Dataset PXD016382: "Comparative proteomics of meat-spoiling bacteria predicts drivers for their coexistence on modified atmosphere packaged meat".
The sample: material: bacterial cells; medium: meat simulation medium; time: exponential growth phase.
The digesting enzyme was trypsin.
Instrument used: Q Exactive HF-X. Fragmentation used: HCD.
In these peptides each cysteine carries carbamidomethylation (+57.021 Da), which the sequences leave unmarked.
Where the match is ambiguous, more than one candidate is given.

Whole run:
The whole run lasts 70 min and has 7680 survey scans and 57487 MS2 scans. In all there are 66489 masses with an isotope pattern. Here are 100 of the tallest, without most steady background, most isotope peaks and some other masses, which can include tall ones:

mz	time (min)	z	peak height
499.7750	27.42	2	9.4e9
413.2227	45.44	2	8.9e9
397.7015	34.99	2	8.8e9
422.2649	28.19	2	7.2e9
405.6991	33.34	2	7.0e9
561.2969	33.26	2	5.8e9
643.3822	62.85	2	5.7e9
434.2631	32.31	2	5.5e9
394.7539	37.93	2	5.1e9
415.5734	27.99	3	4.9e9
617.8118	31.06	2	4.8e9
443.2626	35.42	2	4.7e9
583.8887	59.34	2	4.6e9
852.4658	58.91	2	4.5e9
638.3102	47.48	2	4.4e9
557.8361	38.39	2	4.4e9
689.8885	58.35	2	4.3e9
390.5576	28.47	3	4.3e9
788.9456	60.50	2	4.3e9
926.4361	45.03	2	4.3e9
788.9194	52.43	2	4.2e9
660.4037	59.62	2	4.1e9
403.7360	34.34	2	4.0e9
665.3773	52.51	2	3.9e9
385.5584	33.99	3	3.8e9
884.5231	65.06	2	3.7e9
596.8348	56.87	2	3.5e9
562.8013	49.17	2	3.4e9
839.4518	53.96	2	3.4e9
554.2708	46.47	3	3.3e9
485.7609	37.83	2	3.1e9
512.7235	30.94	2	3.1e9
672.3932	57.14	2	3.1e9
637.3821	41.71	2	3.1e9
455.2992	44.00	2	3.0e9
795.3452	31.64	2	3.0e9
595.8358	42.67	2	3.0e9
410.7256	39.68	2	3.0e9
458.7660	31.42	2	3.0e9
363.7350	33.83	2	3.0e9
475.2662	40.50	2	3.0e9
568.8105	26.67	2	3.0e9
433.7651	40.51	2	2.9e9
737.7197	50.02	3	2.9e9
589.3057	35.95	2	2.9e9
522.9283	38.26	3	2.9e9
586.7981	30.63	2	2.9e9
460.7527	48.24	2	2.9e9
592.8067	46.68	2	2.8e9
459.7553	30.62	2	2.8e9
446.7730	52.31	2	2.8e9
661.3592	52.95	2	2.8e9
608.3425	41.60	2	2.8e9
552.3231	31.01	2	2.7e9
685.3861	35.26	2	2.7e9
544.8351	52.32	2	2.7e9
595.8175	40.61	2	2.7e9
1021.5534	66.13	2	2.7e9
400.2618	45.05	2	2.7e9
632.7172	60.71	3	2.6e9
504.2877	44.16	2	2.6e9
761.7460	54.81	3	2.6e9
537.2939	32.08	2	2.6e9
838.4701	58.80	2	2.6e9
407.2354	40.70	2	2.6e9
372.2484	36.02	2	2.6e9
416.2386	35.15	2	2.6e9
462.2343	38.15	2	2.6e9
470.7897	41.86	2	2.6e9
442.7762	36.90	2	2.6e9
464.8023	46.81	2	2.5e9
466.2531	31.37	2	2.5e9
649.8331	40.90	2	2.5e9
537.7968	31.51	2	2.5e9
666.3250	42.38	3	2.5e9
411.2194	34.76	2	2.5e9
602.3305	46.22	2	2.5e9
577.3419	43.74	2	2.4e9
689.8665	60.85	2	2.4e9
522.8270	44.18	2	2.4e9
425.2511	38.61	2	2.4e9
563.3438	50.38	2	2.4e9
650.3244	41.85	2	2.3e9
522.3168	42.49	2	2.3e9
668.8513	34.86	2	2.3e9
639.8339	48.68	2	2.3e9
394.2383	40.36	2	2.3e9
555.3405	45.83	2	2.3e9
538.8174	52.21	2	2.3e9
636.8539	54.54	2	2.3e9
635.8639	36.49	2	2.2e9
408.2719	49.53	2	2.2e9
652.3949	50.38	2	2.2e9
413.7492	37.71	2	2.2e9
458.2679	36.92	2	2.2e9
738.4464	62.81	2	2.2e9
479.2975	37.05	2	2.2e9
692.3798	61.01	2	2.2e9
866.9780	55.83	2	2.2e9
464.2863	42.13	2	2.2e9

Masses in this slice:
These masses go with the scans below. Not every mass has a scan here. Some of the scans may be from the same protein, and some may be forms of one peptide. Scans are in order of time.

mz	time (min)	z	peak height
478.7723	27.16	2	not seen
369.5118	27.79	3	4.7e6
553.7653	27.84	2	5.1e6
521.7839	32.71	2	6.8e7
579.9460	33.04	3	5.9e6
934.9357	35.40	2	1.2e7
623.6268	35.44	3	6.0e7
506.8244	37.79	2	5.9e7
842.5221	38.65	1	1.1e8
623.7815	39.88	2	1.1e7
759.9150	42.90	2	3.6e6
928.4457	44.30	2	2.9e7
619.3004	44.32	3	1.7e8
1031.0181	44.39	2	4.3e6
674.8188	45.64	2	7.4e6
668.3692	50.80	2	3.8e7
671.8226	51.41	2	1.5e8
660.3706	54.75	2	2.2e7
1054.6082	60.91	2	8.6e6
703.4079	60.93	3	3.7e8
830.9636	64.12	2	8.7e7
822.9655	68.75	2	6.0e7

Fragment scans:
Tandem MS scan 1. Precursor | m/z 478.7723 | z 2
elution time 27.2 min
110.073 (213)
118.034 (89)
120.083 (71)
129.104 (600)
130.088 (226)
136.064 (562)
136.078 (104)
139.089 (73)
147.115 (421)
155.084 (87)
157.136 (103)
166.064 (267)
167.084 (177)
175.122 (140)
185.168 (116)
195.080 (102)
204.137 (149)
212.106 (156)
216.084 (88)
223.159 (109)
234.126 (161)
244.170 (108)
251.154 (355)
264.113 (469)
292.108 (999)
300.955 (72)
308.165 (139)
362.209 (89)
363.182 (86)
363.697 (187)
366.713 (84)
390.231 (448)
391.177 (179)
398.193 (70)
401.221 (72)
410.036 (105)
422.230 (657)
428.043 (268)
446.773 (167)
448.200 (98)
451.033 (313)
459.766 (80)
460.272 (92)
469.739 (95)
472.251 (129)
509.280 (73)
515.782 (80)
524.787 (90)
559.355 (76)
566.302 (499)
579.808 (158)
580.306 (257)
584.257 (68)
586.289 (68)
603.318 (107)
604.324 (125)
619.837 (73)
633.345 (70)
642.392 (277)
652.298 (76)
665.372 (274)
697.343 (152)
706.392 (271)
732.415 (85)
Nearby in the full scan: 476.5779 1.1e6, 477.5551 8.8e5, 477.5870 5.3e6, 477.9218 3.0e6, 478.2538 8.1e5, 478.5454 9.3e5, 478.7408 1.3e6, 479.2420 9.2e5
Sequence: IHM(+15.99)VEAIK
Reliability: 0.99
From: Lysine--tRNA ligase (lysS, A0A291BXU3)
Identified fragments: 110.07 = imm. H | 129.10 = y1-H2O | 130.09 = y1-NH3 | 147.12 = y1 | 223.16 = a2 | 251.15 = b2 | 390.23 = y7-CH4SO^2+ | 398.19 = b3 | 422.23 = y7^2+ | 446.77 = precursor-CH4SO^2+ | 559.36 = y5 | 633.35 = b6-CH4SO | 642.39 = y6-CH4SO | 697.34 = b6 | 706.39 = y6

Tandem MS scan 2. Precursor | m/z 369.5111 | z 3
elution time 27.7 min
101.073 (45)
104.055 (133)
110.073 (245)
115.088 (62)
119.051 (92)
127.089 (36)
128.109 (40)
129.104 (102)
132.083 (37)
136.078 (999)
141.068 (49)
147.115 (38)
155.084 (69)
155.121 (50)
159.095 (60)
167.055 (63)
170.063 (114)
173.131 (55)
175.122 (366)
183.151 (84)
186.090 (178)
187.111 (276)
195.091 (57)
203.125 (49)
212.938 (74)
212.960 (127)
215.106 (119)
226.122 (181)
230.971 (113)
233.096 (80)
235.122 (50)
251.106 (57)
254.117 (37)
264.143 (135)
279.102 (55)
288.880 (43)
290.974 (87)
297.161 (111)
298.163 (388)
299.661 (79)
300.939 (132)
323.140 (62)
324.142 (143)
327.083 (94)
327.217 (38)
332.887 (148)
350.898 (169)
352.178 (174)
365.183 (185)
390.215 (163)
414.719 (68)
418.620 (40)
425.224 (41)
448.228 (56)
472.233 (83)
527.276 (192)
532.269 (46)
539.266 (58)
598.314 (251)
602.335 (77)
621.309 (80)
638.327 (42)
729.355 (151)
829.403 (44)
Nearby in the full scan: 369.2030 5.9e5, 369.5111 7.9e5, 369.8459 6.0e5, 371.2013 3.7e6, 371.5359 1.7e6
Sequence: YDVMAHSQR
Reliability: 0.99
From: DUF1722 domain-containing protein (CNY62_05120, A0A1D2LNU4)
Identified fragments: 101.07 = imm. Q | 104.06 = imm. M | 110.07 = imm. H | 136.08 = imm. Y | 175.12 = y1 | 187.11 = int(DV-CO) | 215.11 = int(DV) | 251.11 = a2 | 264.14 = y4^2+ | 279.10 = b2 | 299.66 = y5^2+ | 365.18 = y6^2+ | 390.22 = y3 | 414.72 = y7^2+ | 472.23 = y8^2+ | 527.28 = y4 | 598.31 = y5 | 729.36 = y6

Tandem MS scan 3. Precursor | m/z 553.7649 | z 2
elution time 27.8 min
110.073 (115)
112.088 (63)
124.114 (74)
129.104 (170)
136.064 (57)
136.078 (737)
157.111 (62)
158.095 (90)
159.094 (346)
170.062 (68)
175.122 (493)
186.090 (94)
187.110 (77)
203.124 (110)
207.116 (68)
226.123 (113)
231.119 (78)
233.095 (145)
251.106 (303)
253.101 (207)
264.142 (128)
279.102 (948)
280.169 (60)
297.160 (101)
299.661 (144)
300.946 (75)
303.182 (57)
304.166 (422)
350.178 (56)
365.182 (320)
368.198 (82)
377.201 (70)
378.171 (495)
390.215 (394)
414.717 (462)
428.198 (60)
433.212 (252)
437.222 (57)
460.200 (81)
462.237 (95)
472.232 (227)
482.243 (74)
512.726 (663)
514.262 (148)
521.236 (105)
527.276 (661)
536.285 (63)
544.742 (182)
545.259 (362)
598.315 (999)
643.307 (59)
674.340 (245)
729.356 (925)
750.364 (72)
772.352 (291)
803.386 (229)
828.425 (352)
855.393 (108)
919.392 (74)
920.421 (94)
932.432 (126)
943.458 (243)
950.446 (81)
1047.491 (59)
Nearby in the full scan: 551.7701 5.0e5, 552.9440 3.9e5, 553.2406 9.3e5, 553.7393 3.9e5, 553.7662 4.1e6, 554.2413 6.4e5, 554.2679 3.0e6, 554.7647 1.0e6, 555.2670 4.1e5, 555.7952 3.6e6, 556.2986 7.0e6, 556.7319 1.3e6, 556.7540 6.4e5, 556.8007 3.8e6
Same neutral mass as scan 2, at another charge and at about the same time. Recurring here: that scan's y4, y4^2+, y5, y5^2+, y6, y6^2+, y7^2+ and y8^2+.
Sequence: YDVMAHSQR
Reliability: 0.99
From: DUF1722 domain-containing protein (CNY62_05120, A0A1D2LNU4)
Identified fragments: 110.07 = imm. H | 112.09 = imm. R-NH3 | 136.08 = imm. Y | 157.11 = y1-H2O | 158.10 = y1-NH3 | 175.12 = y1 | 203.12 = int(VM-CO) | 231.12 = int(VM) | 251.11 = a2 | 264.14 = y4^2+ | 279.10 = b2 | 299.66 = y5^2+ | 303.18 = y2 | 350.18 = a3 | 365.18 = y6^2+ | 378.17 = b3 | 390.22 = y3 | 414.72 = y7^2+ | 472.23 = y8^2+ | 527.28 = y4 | 598.32 = y5 | 729.36 = y6 | 828.43 = y7 | 943.46 = y8
Likely also present: WM(+15.99)EEHMAR (2+, m/z 553.24): 377.20 = y3 | 514.26 = y4 | 643.31 = y5 | 772.35 = y6 | 919.39 = y7

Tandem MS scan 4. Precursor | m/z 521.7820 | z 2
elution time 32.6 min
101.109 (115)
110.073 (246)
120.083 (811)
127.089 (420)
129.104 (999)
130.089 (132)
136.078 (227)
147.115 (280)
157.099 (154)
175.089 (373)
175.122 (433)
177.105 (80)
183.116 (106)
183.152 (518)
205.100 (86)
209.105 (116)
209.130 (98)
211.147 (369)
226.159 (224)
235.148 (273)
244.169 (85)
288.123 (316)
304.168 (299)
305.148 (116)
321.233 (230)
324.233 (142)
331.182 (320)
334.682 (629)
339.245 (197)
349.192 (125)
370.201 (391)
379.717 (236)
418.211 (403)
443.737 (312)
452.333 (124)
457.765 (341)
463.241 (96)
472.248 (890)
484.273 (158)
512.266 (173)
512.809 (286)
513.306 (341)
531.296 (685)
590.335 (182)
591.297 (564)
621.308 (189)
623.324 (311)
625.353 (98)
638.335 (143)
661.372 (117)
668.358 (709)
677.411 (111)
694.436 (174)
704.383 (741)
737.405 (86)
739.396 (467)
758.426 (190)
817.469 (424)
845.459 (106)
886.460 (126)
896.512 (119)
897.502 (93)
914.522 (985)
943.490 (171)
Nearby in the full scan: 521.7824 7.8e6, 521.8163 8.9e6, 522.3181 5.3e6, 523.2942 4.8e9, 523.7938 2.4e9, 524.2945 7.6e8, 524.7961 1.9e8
Sequence: VGFAHIQDR
Reliability: 0.85
Lower-ranked matches: VGFAHLQDR (0.15)
Mass alone cannot separate the I and L versions.
From: Lysine--tRNA ligase (lysS, A0A291BXU3)
Identified fragments for the leading candidate: 110.07 = imm. H | 120.08 = imm. F | 129.10 = a2 | 157.10 = b2 | 175.12 = y1 | 177.11 = int(GF-CO) | 205.10 = int(GF) | 209.11 = int(AH) | 304.17 = b3 | 334.68 = y5^2+ | 370.20 = y6^2+ | 418.21 = y3 | 443.74 = y7^2+ | 463.24 = y8-H2O^2+ | 472.25 = y8^2+ | 484.27 = a5 | 512.27 = b5 | 531.30 = y4 | 625.35 = b6 | 668.36 = y5 | 739.40 = y6 | 886.46 = y7 | 943.49 = y8

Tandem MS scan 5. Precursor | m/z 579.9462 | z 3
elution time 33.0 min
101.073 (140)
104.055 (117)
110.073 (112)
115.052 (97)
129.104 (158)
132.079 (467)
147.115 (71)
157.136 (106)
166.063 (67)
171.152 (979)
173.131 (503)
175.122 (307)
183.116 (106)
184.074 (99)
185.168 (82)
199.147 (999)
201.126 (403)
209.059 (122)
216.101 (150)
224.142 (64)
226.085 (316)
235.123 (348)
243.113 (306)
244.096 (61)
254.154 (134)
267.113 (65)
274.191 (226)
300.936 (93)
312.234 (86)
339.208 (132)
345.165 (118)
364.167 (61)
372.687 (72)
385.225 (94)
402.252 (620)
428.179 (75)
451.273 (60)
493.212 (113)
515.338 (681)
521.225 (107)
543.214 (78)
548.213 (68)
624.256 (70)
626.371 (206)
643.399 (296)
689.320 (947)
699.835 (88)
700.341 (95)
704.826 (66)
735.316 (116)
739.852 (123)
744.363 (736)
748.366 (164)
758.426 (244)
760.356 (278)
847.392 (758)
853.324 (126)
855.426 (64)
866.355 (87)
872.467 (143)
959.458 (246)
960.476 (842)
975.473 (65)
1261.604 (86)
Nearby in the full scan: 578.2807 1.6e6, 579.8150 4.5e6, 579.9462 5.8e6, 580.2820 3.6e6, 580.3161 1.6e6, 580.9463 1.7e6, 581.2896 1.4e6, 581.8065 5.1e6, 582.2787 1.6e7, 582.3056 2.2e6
Sequence: NQPHEEMNDQLQVR
Reliability: 0.99
From: Lysine--tRNA ligase (lysS, A0A291BXU3)
Identified fragments: 101.07 = imm. Q | 104.06 = imm. M | 110.07 = imm. H | 175.12 = y1 | 226.09 = b2-NH3 | 243.11 = b2 | 274.19 = y2 | 364.17 = int(PHE) | 385.23 = y3-NH3 | 402.25 = y3 | 493.21 = int(PHEE) | 515.34 = y4 | 624.26 = int(PHEEM) | 626.37 = y5-NH3 | 643.40 = y5 | 699.84 = y11^2+ | 700.34 = y11^2+ isotope | 735.32 = b6 | 739.85 = y12-NH3^2+ | 748.37 = y12^2+ | 758.43 = y6 | 866.36 = b7 | 872.47 = y7 | 1261.60 = y10

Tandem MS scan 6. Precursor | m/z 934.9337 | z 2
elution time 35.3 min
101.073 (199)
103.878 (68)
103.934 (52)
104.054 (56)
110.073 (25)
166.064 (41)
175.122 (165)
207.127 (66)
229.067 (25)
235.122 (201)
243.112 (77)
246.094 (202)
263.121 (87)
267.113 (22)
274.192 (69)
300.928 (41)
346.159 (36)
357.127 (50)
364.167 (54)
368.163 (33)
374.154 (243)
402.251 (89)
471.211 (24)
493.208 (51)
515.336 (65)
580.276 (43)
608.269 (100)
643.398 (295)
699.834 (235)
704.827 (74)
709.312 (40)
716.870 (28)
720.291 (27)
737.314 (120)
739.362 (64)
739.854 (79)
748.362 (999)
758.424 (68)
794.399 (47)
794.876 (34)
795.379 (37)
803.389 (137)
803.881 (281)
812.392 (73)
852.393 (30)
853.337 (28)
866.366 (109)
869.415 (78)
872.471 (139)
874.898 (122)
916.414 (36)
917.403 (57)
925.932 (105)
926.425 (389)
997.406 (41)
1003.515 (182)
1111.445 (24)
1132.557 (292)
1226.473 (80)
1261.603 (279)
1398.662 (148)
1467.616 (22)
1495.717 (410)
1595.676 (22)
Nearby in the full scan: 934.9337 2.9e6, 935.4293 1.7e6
Relative to scan 5, this peptide measures about 131.04 Da heavier. Recurring here: scan 5's y3, y4, y5, y6, y7, y10, y11^2+ and y12^2+. Shifted by that mass: scan 5's b2 to 374.15 (b3 here), b6 to 866.37 (b7 here), b7 to 997.41 (b8 here).
Sequence: MNQPHEEMNDQLQVR
Reliability: 0.99
From: Lysine--tRNA ligase (lysS, A0A291BXU3)
Identified fragments: 101.07 = imm. Q | 104.05 = imm. M | 110.07 = imm. H | 175.12 = y1 | 207.13 = int(PH-CO) | 229.07 = b2-NH3 | 235.12 = int(PH) | 243.11 = int(NQ) | 246.09 = b2 | 267.11 = int(HE) | 274.19 = y2 | 346.16 = a3 | 357.13 = b3-NH3 | 364.17 = int(PHE) | 374.15 = b3 | 402.25 = y3 | 471.21 = b4 | 493.21 = int(PHEE) | 515.34 = y4 | 580.28 = a5 | 608.27 = b5 | 643.40 = y5 | 699.83 = y11^2+ | 720.29 = b6-NH3 | 737.31 = b6 | 739.36 = y12-H2O^2+ | 739.85 = y12-NH3^2+ | 748.36 = y12^2+ | 758.42 = y6 | 803.39 = y13-H2O^2+ | 803.88 = y13-NH3^2+ | 812.39 = y13^2+ | 866.37 = b7 | 869.42 = y14^2+ | 872.47 = y7 | 925.93 = precursor-H2O^2+ | 926.43 = precursor-NH3^2+ | 997.41 = b8 | 1003.52 = y8 | 1111.45 = b9 | 1132.56 = y9 | 1226.47 = b10 | 1261.60 = y10 | 1398.66 = y11 | 1467.62 = b12 | 1495.72 = y12 | 1595.68 = b13

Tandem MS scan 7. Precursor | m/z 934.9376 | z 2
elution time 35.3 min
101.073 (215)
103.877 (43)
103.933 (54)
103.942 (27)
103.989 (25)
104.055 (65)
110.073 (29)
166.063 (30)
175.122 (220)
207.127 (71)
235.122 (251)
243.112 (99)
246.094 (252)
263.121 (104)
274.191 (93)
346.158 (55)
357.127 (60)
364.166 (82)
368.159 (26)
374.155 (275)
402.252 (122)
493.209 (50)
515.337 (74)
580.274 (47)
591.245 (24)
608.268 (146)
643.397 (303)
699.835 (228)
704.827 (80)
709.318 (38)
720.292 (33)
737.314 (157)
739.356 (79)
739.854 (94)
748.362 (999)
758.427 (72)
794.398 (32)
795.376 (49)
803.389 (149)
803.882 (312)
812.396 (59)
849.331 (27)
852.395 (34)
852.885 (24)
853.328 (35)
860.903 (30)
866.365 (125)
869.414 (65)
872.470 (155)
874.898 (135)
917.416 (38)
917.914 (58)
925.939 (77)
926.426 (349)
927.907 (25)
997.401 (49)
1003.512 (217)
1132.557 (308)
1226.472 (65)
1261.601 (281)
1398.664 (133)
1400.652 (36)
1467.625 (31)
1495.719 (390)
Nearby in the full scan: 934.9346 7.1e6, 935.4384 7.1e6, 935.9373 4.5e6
The same precursor as scan 6 and at about the same time. The peaks in common include that scan's y9, y10, y11, y11^2+, y12, y12^2+, y13^2+ and y14^2+.
Sequence: MNQPHEEMNDQLQVR
Reliability: 0.99
From: Lysine--tRNA ligase (lysS, A0A291BXU3)
Identified fragments: 101.07 = imm. Q | 104.06 = imm. M | 110.07 = imm. H | 175.12 = y1 | 207.13 = int(PH-CO) | 235.12 = int(PH) | 243.11 = int(NQ) | 246.09 = b2 | 274.19 = y2 | 346.16 = a3 | 357.13 = b3-NH3 | 364.17 = int(PHE) | 374.16 = b3 | 402.25 = y3 | 493.21 = int(PHEE) | 515.34 = y4 | 580.27 = a5 | 591.25 = b5-NH3 | 608.27 = b5 | 643.40 = y5 | 699.84 = y11^2+ | 709.32 = a6 | 720.29 = b6-NH3 | 737.31 = b6 | 739.36 = y12-H2O^2+ | 739.85 = y12-NH3^2+ | 748.36 = y12^2+ | 758.43 = y6 | 803.39 = y13-H2O^2+ | 803.88 = y13-NH3^2+ | 812.40 = y13^2+ | 849.33 = b7-NH3 | 860.90 = y14-NH3^2+ | 866.37 = b7 | 869.41 = y14^2+ | 872.47 = y7 | 926.43 = precursor-NH3^2+ | 997.40 = b8 | 1003.51 = y8 | 1132.56 = y9 | 1226.47 = b10 | 1261.60 = y10 | 1398.66 = y11 | 1467.63 = b12 | 1495.72 = y12

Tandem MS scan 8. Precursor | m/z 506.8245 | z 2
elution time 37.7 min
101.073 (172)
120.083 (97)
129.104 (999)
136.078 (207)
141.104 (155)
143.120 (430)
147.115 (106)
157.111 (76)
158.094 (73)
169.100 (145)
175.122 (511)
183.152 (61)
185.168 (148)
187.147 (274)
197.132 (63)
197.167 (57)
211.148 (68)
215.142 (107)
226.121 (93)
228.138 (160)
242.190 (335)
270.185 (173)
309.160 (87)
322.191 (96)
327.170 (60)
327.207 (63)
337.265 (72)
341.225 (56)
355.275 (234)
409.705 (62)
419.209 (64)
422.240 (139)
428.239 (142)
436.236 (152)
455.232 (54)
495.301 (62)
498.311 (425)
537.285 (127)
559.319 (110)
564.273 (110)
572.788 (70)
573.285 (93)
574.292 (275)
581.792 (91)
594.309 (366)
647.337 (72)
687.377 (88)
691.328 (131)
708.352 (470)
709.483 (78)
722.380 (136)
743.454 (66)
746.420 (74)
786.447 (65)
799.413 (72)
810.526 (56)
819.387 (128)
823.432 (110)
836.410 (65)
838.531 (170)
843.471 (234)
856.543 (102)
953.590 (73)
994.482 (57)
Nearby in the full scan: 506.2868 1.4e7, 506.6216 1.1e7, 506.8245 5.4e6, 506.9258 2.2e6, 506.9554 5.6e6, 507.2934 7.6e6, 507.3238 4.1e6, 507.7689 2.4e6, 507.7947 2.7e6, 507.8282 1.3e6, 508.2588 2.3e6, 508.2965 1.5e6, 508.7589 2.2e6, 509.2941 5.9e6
Sequence: RLIVGGLER
Reliability: 0.98
From: Lysine--tRNA ligase (lysS, A0A291BXU3)
Identified fragments: 157.11 = y1-H2O | 158.09 = y1-NH3 | 175.12 = y1 | 498.31 = precursor-NH3^2+ | 709.48 = b7 | 743.45 = y7 | 838.53 = b8 | 856.54 = y8
Likely also present: LKIPAGTQNGTNFR (3+, m/z 506.29): 242.19 = b2 | 322.19 = y2 | 355.28 = b3 | 436.24 = y3 | 537.29 = y4 | 594.31 = y5 | 708.35 = y6 | 836.41 = y7 | 994.48 = y9

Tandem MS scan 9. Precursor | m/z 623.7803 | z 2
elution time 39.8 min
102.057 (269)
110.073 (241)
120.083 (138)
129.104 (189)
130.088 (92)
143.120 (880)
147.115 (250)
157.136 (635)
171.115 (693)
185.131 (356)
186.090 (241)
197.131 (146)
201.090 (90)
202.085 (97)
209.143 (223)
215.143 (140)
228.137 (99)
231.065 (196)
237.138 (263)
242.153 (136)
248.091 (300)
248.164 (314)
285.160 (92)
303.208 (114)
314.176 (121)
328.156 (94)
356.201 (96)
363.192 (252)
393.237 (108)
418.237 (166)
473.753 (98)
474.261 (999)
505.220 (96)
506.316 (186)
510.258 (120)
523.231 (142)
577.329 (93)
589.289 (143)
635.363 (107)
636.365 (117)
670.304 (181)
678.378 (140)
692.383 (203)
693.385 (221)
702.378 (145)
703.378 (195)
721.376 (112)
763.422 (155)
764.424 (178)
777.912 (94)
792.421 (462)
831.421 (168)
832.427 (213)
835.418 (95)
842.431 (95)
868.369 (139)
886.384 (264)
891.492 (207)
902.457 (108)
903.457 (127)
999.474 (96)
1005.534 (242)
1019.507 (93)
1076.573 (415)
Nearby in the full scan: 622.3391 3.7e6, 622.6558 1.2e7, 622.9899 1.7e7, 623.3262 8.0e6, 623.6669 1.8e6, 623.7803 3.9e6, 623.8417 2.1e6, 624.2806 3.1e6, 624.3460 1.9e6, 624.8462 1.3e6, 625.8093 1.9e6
Sequence: EHANAFSELND
Reliability: 0.50
From: Lysine--tRNA ligase (lysS, A0A291BXU3), if the peptide is right
Identified fragments: 102.06 = a1 | 110.07 = imm. H | 120.08 = imm. F | 231.07 = y2-NH3 | 248.09 = y2 | 505.22 = b5-H2O | 523.23 = b5 | 670.30 = b6 | 868.37 = b8-H2O | 886.38 = b8

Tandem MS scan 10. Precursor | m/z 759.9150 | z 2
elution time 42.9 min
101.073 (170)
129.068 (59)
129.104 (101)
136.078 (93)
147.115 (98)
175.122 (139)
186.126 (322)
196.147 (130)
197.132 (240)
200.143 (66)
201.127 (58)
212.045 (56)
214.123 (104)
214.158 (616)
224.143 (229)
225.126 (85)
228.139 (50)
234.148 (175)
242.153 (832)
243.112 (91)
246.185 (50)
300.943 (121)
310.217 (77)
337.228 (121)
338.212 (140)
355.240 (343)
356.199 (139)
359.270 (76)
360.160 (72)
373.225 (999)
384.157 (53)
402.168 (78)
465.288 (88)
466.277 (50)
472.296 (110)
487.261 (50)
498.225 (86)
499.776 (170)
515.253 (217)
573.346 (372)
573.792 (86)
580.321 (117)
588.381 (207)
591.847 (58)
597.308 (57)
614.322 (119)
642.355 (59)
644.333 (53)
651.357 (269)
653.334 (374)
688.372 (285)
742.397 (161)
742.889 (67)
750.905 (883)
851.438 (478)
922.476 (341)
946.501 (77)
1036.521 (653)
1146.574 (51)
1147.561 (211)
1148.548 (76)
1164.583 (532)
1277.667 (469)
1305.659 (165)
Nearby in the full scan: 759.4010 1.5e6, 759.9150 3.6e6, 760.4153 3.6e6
Sequence: QLIQNAYDTVPTR
Reliability: 0.90
From: DUF1722 domain-containing protein (CNY62_05120, A0A1D2LNU4)
Identified fragments: 101.07 = a1 | 136.08 = imm. Y | 175.12 = y1 | 197.13 = int(VP) | 201.13 = int(TV) | 214.16 = a2 | 224.14 = b2-H2O | 225.13 = b2-NH3 | 242.15 = b2 | 243.11 = int(QN) | 337.23 = b3-H2O | 338.21 = b3-NH3 | 355.24 = b3 | 356.20 = y3-NH3 | 373.23 = y3 | 465.29 = b4-H2O | 466.28 = b4-NH3 | 472.30 = y4 | 573.35 = y5 | 573.79 = y10-H2O^2+ | 580.32 = b5-NH3 | 651.36 = b6-NH3 | 688.37 = y6 | 750.91 = precursor-H2O^2+ | 851.44 = y7 | 922.48 = y8 | 1036.52 = y9 | 1147.56 = y10-NH3 | 1164.58 = y10 | 1277.67 = y11

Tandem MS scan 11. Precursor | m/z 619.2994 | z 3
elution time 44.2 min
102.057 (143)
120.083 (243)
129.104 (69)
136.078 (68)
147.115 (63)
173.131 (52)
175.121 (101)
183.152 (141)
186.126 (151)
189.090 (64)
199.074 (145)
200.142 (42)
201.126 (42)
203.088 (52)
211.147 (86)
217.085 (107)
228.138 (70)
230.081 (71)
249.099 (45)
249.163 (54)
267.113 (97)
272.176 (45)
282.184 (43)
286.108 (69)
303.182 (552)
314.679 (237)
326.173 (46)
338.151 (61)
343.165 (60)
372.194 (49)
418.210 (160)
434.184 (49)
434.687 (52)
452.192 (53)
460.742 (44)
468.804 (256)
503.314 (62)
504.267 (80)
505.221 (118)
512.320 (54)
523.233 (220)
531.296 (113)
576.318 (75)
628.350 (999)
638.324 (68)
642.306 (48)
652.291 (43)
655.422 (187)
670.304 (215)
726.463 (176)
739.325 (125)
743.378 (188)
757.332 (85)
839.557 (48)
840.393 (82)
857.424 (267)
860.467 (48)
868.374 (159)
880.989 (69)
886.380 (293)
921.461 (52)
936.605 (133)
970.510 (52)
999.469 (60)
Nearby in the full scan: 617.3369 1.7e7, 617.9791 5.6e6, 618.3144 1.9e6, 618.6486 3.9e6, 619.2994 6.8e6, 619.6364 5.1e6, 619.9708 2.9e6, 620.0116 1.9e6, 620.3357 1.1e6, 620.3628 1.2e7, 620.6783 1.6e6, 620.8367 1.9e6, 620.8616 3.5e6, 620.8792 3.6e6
Sequence: EHANAFSELNDPIDQR
Reliability: 0.99
From: Lysine--tRNA ligase (lysS, A0A291BXU3)
Identified fragments: 102.06 = a1 | 120.08 = imm. F | 175.12 = y1 | 183.15 = int(PI-CO) | 189.09 = int(SE-CO) | 199.07 = int(SE-H2O) | 200.14 = int(LN-CO) | 211.15 = int(PI) | 217.09 = int(SE) | 228.14 = int(LN) | 230.08 = int(ND) | 249.10 = b2-H2O | 267.11 = b2 | 303.18 = y2 | 314.68 = y5^2+ | 338.15 = b3 | 343.17 = int(LND) | 372.19 = y6^2+ | 418.21 = y3 | 434.18 = b4-H2O | 434.69 = b8-H2O^2+ | 452.19 = b4 | 505.22 = b5-H2O | 523.23 = b5 | 531.30 = y4 | 628.35 = y5 | 642.31 = a6 | 652.29 = b6-H2O | 670.30 = b6 | 739.33 = b7-H2O | 743.38 = y6 | 757.33 = b7 | 840.39 = y7-NH3 | 857.42 = y7 | 868.37 = b8-H2O | 886.38 = b8 | 970.51 = y8 | 999.47 = b9

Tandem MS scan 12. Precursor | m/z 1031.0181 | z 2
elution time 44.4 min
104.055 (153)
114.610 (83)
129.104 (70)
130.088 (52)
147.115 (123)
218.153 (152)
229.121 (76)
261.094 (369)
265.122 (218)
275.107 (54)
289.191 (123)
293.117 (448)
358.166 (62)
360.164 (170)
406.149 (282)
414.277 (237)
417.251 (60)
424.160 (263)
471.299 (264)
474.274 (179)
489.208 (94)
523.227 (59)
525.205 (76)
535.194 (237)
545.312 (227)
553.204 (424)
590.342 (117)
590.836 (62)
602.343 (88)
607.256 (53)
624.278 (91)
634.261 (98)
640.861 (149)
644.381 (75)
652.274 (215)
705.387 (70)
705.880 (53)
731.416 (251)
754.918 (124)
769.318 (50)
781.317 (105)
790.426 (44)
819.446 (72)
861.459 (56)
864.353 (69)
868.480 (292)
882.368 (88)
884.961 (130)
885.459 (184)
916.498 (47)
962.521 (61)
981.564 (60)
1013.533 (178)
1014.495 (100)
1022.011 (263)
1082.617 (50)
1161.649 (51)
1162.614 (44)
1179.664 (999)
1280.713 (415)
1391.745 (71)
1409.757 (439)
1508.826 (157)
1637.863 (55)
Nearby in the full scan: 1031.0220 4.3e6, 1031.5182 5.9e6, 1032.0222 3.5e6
Sequence: EYMEVETPTLHSVAGGAAAK
Reliability: 0.99
From: Lysine--tRNA ligase (lysS, A0A291BXU3)
Identified fragments: 104.06 = imm. M | 129.10 = y1-H2O | 130.09 = y1-NH3 | 147.12 = y1 | 218.15 = y2 | 229.12 = int(EV) | 261.09 = int(ME) | 265.12 = a2 | 275.11 = b2-H2O | 289.19 = y3 | 293.12 = b2 | 358.17 = int(EVE) | 360.16 = int(MEV) | 406.15 = b3-H2O | 417.25 = y5 | 424.16 = b3 | 474.27 = y6 | 489.21 = int(MEVE) | 523.23 = int(YMEV) | 525.21 = a4 | 535.19 = b4-H2O | 545.31 = y7 | 553.20 = b4 | 590.34 = y13^2+ | 624.28 = a5 | 634.26 = b5-H2O | 640.86 = y14^2+ | 644.38 = y8 | 652.27 = b5 | 705.39 = y15^2+ | 731.42 = y9 | 754.92 = y16^2+ | 781.32 = b6 | 819.45 = y17^2+ | 864.35 = b7-H2O | 868.48 = y10 | 882.37 = b7 | 884.96 = y18^2+ | 885.46 = y18^2+ isotope | 981.56 = y11 | 1022.01 = precursor-H2O^2+ | 1082.62 = y12 | 1161.65 = y13-H2O | 1179.66 = y13 | 1280.71 = y14 | 1391.75 = y15-H2O | 1409.76 = y15 | 1508.83 = y16 | 1637.86 = y17

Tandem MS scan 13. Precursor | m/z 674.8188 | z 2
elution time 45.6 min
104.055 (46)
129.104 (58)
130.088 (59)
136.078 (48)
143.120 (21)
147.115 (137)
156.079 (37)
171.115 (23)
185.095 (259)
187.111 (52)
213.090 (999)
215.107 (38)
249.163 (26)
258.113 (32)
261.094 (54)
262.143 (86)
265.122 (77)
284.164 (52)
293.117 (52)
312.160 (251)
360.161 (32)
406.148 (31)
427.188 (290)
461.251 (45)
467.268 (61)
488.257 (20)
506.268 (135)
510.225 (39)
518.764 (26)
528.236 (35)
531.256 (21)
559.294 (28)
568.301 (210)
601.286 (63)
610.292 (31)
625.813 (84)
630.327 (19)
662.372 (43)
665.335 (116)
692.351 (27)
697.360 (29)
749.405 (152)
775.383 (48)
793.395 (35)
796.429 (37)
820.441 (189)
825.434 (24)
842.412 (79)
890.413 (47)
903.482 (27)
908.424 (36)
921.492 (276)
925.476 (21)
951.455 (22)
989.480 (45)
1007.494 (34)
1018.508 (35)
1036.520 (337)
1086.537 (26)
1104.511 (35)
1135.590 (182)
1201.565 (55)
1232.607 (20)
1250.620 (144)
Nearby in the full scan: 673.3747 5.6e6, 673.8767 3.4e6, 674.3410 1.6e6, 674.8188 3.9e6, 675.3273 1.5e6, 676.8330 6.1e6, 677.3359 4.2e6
Against scan 12, the neutral mass is about 712.40 Da lighter. Recurring here: that scan's b2. Moved by the same mass: that scan's y10 to 156.08 (y1 here), y13 to 467.27 (y4 here), y15 to 697.36 (y6 here), y16 to 796.43 (y7 here), y17 to 925.48 (y8 here).
Sequence: EYMEVETPTLH
Reliability: 0.90
From: Lysine--tRNA ligase (lysS, A0A291BXU3)
Identified fragments: 104.06 = imm. M | 136.08 = imm. Y | 156.08 = y1 | 265.12 = a2 | 293.12 = b2 | 406.15 = b3-H2O | 467.27 = y4 | 601.29 = y10-H2O^2+ | 610.29 = y10^2+ | 697.36 = y6 | 796.43 = y7 | 925.48 = y8 | 1201.57 = y10-H2O

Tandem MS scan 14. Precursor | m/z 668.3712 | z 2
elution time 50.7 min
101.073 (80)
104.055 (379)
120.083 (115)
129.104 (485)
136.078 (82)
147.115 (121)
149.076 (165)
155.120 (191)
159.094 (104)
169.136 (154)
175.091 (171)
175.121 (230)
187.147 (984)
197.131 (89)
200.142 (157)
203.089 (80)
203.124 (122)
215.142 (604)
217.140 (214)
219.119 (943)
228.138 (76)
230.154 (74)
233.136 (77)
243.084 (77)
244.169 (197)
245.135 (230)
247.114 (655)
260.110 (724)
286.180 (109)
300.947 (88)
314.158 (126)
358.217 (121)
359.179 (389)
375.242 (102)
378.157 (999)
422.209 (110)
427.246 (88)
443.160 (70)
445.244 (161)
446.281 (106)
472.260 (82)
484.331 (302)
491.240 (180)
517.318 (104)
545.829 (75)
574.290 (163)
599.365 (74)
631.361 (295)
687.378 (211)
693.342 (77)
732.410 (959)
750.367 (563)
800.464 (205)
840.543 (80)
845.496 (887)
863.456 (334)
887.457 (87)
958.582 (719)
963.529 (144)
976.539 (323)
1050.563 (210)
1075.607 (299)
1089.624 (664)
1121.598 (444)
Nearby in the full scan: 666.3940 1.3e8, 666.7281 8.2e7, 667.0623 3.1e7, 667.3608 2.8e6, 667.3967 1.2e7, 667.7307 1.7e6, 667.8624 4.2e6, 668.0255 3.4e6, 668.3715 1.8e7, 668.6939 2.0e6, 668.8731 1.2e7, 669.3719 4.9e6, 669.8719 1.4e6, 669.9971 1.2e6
Sequence: M(+15.99)VMLLTNAASIR
Reliability: 0.99
From: Lysine--tRNA ligase (lysS, A0A291BXU3)
Identified fragments: 104.06 = imm. M | 175.12 = y1 | 187.15 = int(LT-CO) | 197.13 = int(LT-H2O) | 215.14 = int(LT) | 217.14 = int(ML-CO) | 219.12 = a2 | 245.14 = int(ML) | 247.11 = b2 | 314.16 = b3-CH4SO | 358.22 = y3-NH3 | 375.24 = y3 | 378.16 = b3 | 427.25 = b4-CH4SO | 446.28 = y4 | 491.24 = b4 | 517.32 = y5 | 631.36 = y6 | 732.41 = y7 | 845.50 = y8 | 958.58 = y9 | 1089.62 = y10

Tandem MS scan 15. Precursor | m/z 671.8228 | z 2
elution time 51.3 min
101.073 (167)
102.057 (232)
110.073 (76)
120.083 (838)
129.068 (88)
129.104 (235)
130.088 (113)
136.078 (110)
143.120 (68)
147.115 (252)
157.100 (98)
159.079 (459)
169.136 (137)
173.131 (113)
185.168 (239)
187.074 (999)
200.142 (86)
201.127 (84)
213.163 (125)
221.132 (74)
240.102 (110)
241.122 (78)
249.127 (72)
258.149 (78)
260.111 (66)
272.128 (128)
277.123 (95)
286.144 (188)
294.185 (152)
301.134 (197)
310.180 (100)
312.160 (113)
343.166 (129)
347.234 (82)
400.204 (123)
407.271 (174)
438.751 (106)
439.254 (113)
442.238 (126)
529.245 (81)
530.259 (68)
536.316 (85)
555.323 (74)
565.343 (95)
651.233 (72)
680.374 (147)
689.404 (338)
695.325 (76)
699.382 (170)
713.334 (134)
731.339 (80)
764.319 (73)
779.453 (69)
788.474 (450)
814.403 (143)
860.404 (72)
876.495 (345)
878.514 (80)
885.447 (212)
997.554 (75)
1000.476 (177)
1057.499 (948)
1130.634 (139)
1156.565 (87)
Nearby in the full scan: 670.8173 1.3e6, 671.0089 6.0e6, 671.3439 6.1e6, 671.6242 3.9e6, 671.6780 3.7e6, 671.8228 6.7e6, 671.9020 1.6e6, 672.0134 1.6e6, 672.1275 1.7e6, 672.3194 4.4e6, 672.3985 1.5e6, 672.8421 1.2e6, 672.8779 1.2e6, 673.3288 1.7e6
Sequence: DAVGDADYELFK
Reliability: 0.99
From: Lysine--tRNA ligase (lysS, A0A291BXU3)
Identified fragments: 102.06 = imm. E | 120.08 = imm. F | 129.10 = y1-H2O | 130.09 = y1-NH3 | 136.08 = imm. Y | 147.12 = y1 | 157.10 = int(VG) | 159.08 = a2 | 187.07 = b2 | 258.15 = a3 | 272.13 = int(VGD) | 286.14 = b3 | 294.19 = y2 | 343.17 = b4 | 407.27 = y3 | 536.32 = y4 | 699.38 = y5 | 814.40 = y6 | 885.45 = y7 | 1000.48 = y8 | 1057.50 = y9 | 1156.57 = y10
Likely also present: YHVETTFEQPVDFASIK (3+, m/z 671.01): 301.13 = b2 | 347.23 = y3 | 400.20 = b3 | 529.25 = b4 | 565.34 = y5 | 680.37 = y6 | 876.50 = y8

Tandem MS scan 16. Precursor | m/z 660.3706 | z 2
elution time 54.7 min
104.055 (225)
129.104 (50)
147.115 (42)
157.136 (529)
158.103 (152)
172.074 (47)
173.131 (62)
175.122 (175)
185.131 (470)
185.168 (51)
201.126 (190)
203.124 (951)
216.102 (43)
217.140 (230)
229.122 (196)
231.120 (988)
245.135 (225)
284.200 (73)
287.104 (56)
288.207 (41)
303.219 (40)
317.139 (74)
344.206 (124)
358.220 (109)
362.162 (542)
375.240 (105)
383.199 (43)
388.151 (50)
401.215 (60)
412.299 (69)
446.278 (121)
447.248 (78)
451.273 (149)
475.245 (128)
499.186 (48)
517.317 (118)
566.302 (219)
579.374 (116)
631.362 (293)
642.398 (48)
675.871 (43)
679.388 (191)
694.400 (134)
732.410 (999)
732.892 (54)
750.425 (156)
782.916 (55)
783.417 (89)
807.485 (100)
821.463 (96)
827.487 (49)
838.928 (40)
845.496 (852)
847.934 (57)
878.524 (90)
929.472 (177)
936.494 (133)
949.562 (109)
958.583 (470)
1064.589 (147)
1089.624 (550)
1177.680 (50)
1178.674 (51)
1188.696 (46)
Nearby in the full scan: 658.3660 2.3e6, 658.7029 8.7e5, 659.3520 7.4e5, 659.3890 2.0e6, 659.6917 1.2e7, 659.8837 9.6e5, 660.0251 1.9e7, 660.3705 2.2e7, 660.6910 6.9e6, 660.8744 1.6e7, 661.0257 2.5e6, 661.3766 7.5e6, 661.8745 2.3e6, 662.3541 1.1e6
Against scan 14, this peptide measures about 16.00 Da lighter. The peaks in common include scan 14's y3, y4, y5, y6, y7, y8, y9 and y10. Shifted by that mass: scan 14's b2 to 231.12, b3 to 362.16, b4 to 475.25.
Sequence: MVMLLTNAASIR
Reliability: 0.99
From: Lysine--tRNA ligase (lysS, A0A291BXU3)
Identified fragments: 104.06 = imm. M | 173.13 = int(SI-CO) | 175.12 = y1 | 201.13 = int(SI) | 203.12 = a2 | 216.10 = int(TN) | 217.14 = int(ML-CO) | 231.12 = b2 | 245.14 = int(ML) | 288.21 = y2 | 344.21 = int(VML) | 358.22 = int(MLL) | 362.16 = b3 | 375.24 = y3 | 446.28 = y4 | 475.25 = b4 | 517.32 = y5 | 631.36 = y6 | 732.41 = y7 | 827.49 = y8-H2O | 845.50 = y8 | 958.58 = y9 | 1089.62 = y10 | 1188.70 = y11

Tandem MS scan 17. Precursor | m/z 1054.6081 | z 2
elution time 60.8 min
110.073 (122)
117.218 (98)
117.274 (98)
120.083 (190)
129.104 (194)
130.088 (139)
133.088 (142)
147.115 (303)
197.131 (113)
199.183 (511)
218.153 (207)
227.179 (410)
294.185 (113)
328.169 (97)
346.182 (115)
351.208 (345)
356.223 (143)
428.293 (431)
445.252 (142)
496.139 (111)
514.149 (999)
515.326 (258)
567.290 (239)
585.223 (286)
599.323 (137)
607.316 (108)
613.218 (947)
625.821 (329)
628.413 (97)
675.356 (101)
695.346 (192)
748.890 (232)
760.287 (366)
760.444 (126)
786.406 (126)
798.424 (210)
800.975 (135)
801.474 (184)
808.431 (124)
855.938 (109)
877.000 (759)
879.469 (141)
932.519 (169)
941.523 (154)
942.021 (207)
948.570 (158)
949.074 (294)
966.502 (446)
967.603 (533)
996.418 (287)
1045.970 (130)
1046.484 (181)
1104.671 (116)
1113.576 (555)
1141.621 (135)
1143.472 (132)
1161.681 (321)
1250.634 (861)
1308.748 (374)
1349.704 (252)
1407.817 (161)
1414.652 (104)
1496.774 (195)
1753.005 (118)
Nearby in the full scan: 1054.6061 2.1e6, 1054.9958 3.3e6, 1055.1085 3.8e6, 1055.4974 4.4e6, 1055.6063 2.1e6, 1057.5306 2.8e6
Sequence: LIEPTFVFGHPLEISPLAK
Reliability: 0.99
From: Lysine--tRNA ligase (lysS, A0A291BXU3)
Identified fragments: 110.07 = imm. H | 120.08 = imm. F | 129.10 = y1-H2O | 130.09 = y1-NH3 | 147.12 = y1 | 199.18 = a2 | 218.15 = y2 | 227.18 = b2 | 328.17 = int(PTF-H2O) | 346.18 = int(PTF) | 356.22 = b3 | 428.29 = y4 | 445.25 = int(PTFV) | 515.33 = y5 | 628.41 = y6 | 877.00 = y16^2+ | 932.52 = y17-H2O^2+ | 941.52 = y17^2+ | 942.02 = y17^2+ isotope | 967.60 = y9 | 1141.62 = b10 | 1161.68 = y11 | 1308.75 = y12 | 1407.82 = y13 | 1753.01 = y16

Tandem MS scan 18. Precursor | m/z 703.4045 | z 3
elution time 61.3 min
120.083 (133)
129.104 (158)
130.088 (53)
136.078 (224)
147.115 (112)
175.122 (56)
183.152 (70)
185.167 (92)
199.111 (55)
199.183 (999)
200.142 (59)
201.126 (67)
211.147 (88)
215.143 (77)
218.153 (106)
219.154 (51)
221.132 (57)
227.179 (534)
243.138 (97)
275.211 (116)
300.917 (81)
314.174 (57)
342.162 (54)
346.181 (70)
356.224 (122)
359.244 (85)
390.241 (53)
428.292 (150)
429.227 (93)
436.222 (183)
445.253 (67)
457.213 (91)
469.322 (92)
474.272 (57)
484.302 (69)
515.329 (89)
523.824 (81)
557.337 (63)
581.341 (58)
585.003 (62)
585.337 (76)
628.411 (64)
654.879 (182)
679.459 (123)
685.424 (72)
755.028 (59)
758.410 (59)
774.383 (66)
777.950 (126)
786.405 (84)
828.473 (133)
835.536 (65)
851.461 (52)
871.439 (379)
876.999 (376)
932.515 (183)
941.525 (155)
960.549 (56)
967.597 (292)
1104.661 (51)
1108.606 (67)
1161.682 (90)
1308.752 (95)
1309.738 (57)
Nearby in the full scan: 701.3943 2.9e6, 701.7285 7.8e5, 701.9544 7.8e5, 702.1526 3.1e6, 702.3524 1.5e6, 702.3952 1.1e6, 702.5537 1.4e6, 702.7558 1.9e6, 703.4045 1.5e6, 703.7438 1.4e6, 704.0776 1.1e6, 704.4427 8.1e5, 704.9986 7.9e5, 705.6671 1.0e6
The same neutral mass as scan 17, at another charge and at about the same time. Shared peaks include scan 17's y4, y5, y6, y9, y11, y12, y16^2+ and y17^2+.
Sequence: LIEPTFVFGHPLEISPLAK
Reliability: 0.90
From: Lysine--tRNA ligase (lysS, A0A291BXU3)
Identified fragments: 120.08 = imm. F | 129.10 = y1-H2O | 130.09 = y1-NH3 | 147.12 = y1 | 183.15 = int(PL-CO) | 199.11 = int(PT) | 199.18 = a2 | 200.14 = y2-H2O | 201.13 = y2-NH3 | 211.15 = int(PL) | 215.14 = int(IE-CO) | 218.15 = y2 | 227.18 = b2 | 243.14 = int(IE) | 342.16 = int(FGH) | 346.18 = int(PTF) | 356.22 = b3 | 428.29 = y4 | 445.25 = int(PTFV) | 484.30 = y9^2+ | 515.33 = y5 | 581.34 = y11^2+ | 585.00 = y16^3+ | 585.34 = y16^3+ isotope | 628.41 = y6 | 654.88 = y12^2+ | 777.95 = y14^2+ | 828.47 = y15^2+ | 877.00 = y16^2+ | 932.52 = y17-H2O^2+ | 941.53 = y17^2+ | 967.60 = y9 | 1104.66 = y10 | 1161.68 = y11 | 1308.75 = y12

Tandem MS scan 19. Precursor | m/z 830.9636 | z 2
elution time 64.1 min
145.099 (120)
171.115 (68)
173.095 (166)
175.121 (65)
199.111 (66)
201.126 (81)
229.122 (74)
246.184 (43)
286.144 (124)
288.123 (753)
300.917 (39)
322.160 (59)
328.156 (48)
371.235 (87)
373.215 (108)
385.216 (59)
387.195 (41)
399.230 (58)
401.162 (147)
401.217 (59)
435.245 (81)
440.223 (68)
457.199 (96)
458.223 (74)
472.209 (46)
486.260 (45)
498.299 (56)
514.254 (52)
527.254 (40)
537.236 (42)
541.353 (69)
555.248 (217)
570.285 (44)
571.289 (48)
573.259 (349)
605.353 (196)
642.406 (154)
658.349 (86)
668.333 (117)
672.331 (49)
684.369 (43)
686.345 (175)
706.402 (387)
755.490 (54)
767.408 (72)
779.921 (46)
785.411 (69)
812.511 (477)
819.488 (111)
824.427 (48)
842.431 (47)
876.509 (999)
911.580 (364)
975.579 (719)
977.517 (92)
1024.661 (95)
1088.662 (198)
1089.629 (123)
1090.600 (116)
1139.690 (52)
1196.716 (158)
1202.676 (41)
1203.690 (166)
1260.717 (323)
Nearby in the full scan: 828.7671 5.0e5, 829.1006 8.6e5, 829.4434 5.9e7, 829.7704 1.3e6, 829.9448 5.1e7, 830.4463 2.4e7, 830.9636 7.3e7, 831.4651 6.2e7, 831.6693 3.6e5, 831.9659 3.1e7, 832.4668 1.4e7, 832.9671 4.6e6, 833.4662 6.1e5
Sequence: TADLGDIVGITGLLM(+15.99)R
Reliability: 0.99
From: Lysine--tRNA ligase (lysS, A0A291BXU3)
Identified fragments: 145.10 = a2 | 171.12 = int(LG) | 173.10 = b2 | 175.12 = y1 | 201.13 = int(DL-CO) | 229.12 = int(DL) | 286.14 = int(DLG) | 288.12 = b3 | 322.16 = y2 | 371.24 = int(VGIT) | 385.22 = int(GDIV) | 399.23 = int(LGDI) | 435.25 = y3 | 440.22 = b5-H2O | 541.35 = y5-CH4SO | 555.25 = b6-H2O | 573.26 = b6 | 605.35 = y5 | 642.41 = y6-CH4SO | 658.35 = a7 | 668.33 = b7-H2O | 686.35 = b7 | 706.40 = y6 | 755.49 = y7-CH4SO | 767.41 = b8-H2O | 785.41 = b8 | 812.51 = y8-CH4SO | 819.49 = y7 | 824.43 = b9-H2O | 842.43 = b9 | 876.51 = y8 | 911.58 = y9-CH4SO | 975.58 = y9 | 1024.66 = y10-CH4SO | 1088.66 = y10 | 1139.69 = y11-CH4SO | 1196.72 = y12-CH4SO | 1203.69 = y11 | 1260.72 = y12

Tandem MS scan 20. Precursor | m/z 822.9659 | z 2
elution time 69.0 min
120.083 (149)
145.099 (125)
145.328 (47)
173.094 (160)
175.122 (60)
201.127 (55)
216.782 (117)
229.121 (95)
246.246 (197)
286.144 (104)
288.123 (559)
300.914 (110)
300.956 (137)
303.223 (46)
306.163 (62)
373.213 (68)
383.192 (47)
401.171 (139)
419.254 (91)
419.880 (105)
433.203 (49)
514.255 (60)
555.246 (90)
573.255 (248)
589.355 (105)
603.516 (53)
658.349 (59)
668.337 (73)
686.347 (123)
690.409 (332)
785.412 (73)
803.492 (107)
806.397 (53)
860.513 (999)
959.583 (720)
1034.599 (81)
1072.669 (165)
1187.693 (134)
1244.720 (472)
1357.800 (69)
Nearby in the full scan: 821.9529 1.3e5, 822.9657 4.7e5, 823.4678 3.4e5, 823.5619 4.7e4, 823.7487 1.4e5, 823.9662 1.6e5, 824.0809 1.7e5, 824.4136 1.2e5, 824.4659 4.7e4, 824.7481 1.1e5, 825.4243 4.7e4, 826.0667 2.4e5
Against scan 19, this peptide measures about 16.00 Da lighter. Shared peaks include that scan's b2, b3, b6, b7, b8 and y1. Moved by the same mass: that scan's y2 to 306.16, y3 to 419.25, y5 to 589.36, y6 to 690.41, y7 to 803.49.
Sequence: TADLGDIVGITGLLMR
Reliability: 0.99
From: Lysine--tRNA ligase (lysS, A0A291BXU3)
Identified fragments: 145.10 = a2 | 173.09 = b2 | 175.12 = y1 | 201.13 = int(DL-CO) | 229.12 = int(DL) | 286.14 = int(DLG) | 288.12 = b3 | 306.16 = y2 | 383.19 = b4-H2O | 401.17 = int(DLGD) | 419.25 = y3 | 555.25 = b6-H2O | 573.26 = b6 | 589.36 = y5 | 658.35 = a7 | 668.34 = b7-H2O | 686.35 = b7 | 690.41 = y6 | 785.41 = b8 | 803.49 = y7 | 860.51 = y8 | 959.58 = y9 | 1072.67 = y10 | 1187.69 = y11 | 1244.72 = y12 | 1357.80 = y13

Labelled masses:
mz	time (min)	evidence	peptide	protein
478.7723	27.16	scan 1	IHM(+15.99)VEAIK	lysS
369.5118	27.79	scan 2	YDVMAHSQR	DUF1722 domain-containing protein (A0A1D2LNU4)
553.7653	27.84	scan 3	YDVMAHSQR	DUF1722 domain-containing protein (A0A1D2LNU4)
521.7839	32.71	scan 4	VGFAHIQDR	lysS
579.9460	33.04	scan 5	NQPHEEMNDQLQVR	lysS
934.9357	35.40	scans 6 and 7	MNQPHEEMNDQLQVR	lysS
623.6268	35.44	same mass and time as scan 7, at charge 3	MNQPHEEMNDQLQVR	lysS
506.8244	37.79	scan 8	RLIVGGLER	lysS
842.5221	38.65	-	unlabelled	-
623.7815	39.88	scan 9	EHANAFSELND (only a guess)	lysS, if the peptide is right
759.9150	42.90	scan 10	QLIQNAYDTVPTR	DUF1722 domain-containing protein (A0A1D2LNU4)
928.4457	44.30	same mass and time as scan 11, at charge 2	EHANAFSELNDPIDQR	lysS
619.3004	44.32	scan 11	EHANAFSELNDPIDQR	lysS
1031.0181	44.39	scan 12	EYMEVETPTLHSVAGGAAAK	lysS
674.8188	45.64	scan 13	EYMEVETPTLH	lysS
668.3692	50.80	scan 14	M(+15.99)VMLLTNAASIR	lysS
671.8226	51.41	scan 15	DAVGDADYELFK	lysS
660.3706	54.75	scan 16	MVMLLTNAASIR	lysS
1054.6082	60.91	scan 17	LIEPTFVFGHPLEISPLAK	lysS
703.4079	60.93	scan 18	LIEPTFVFGHPLEISPLAK	lysS
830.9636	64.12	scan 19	TADLGDIVGITGLLM(+15.99)R	lysS
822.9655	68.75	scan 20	TADLGDIVGITGLLMR	lysS

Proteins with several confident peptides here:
- Scans 1, 4, 5, 6, 7, 8, 11, 12, 13, 14, 15, 16, 17, 18, 19 and 20: 12 peptides of Lysine--tRNA ligase (lysS, A0A291BXU3). These scans cover residues 10-24, 86-94, 105-132, 204-223, 248-256, 329-336, 384-402, 422-437 and 482-493 of its 506 residues. Scan 9 may belong here too.
- Scans 2, 3 and 10: 2 peptides of DUF1722 domain-containing protein (CNY62_05120, A0A1D2LNU4). These scans cover residues 16-24 and 48-60 of its 130 residues.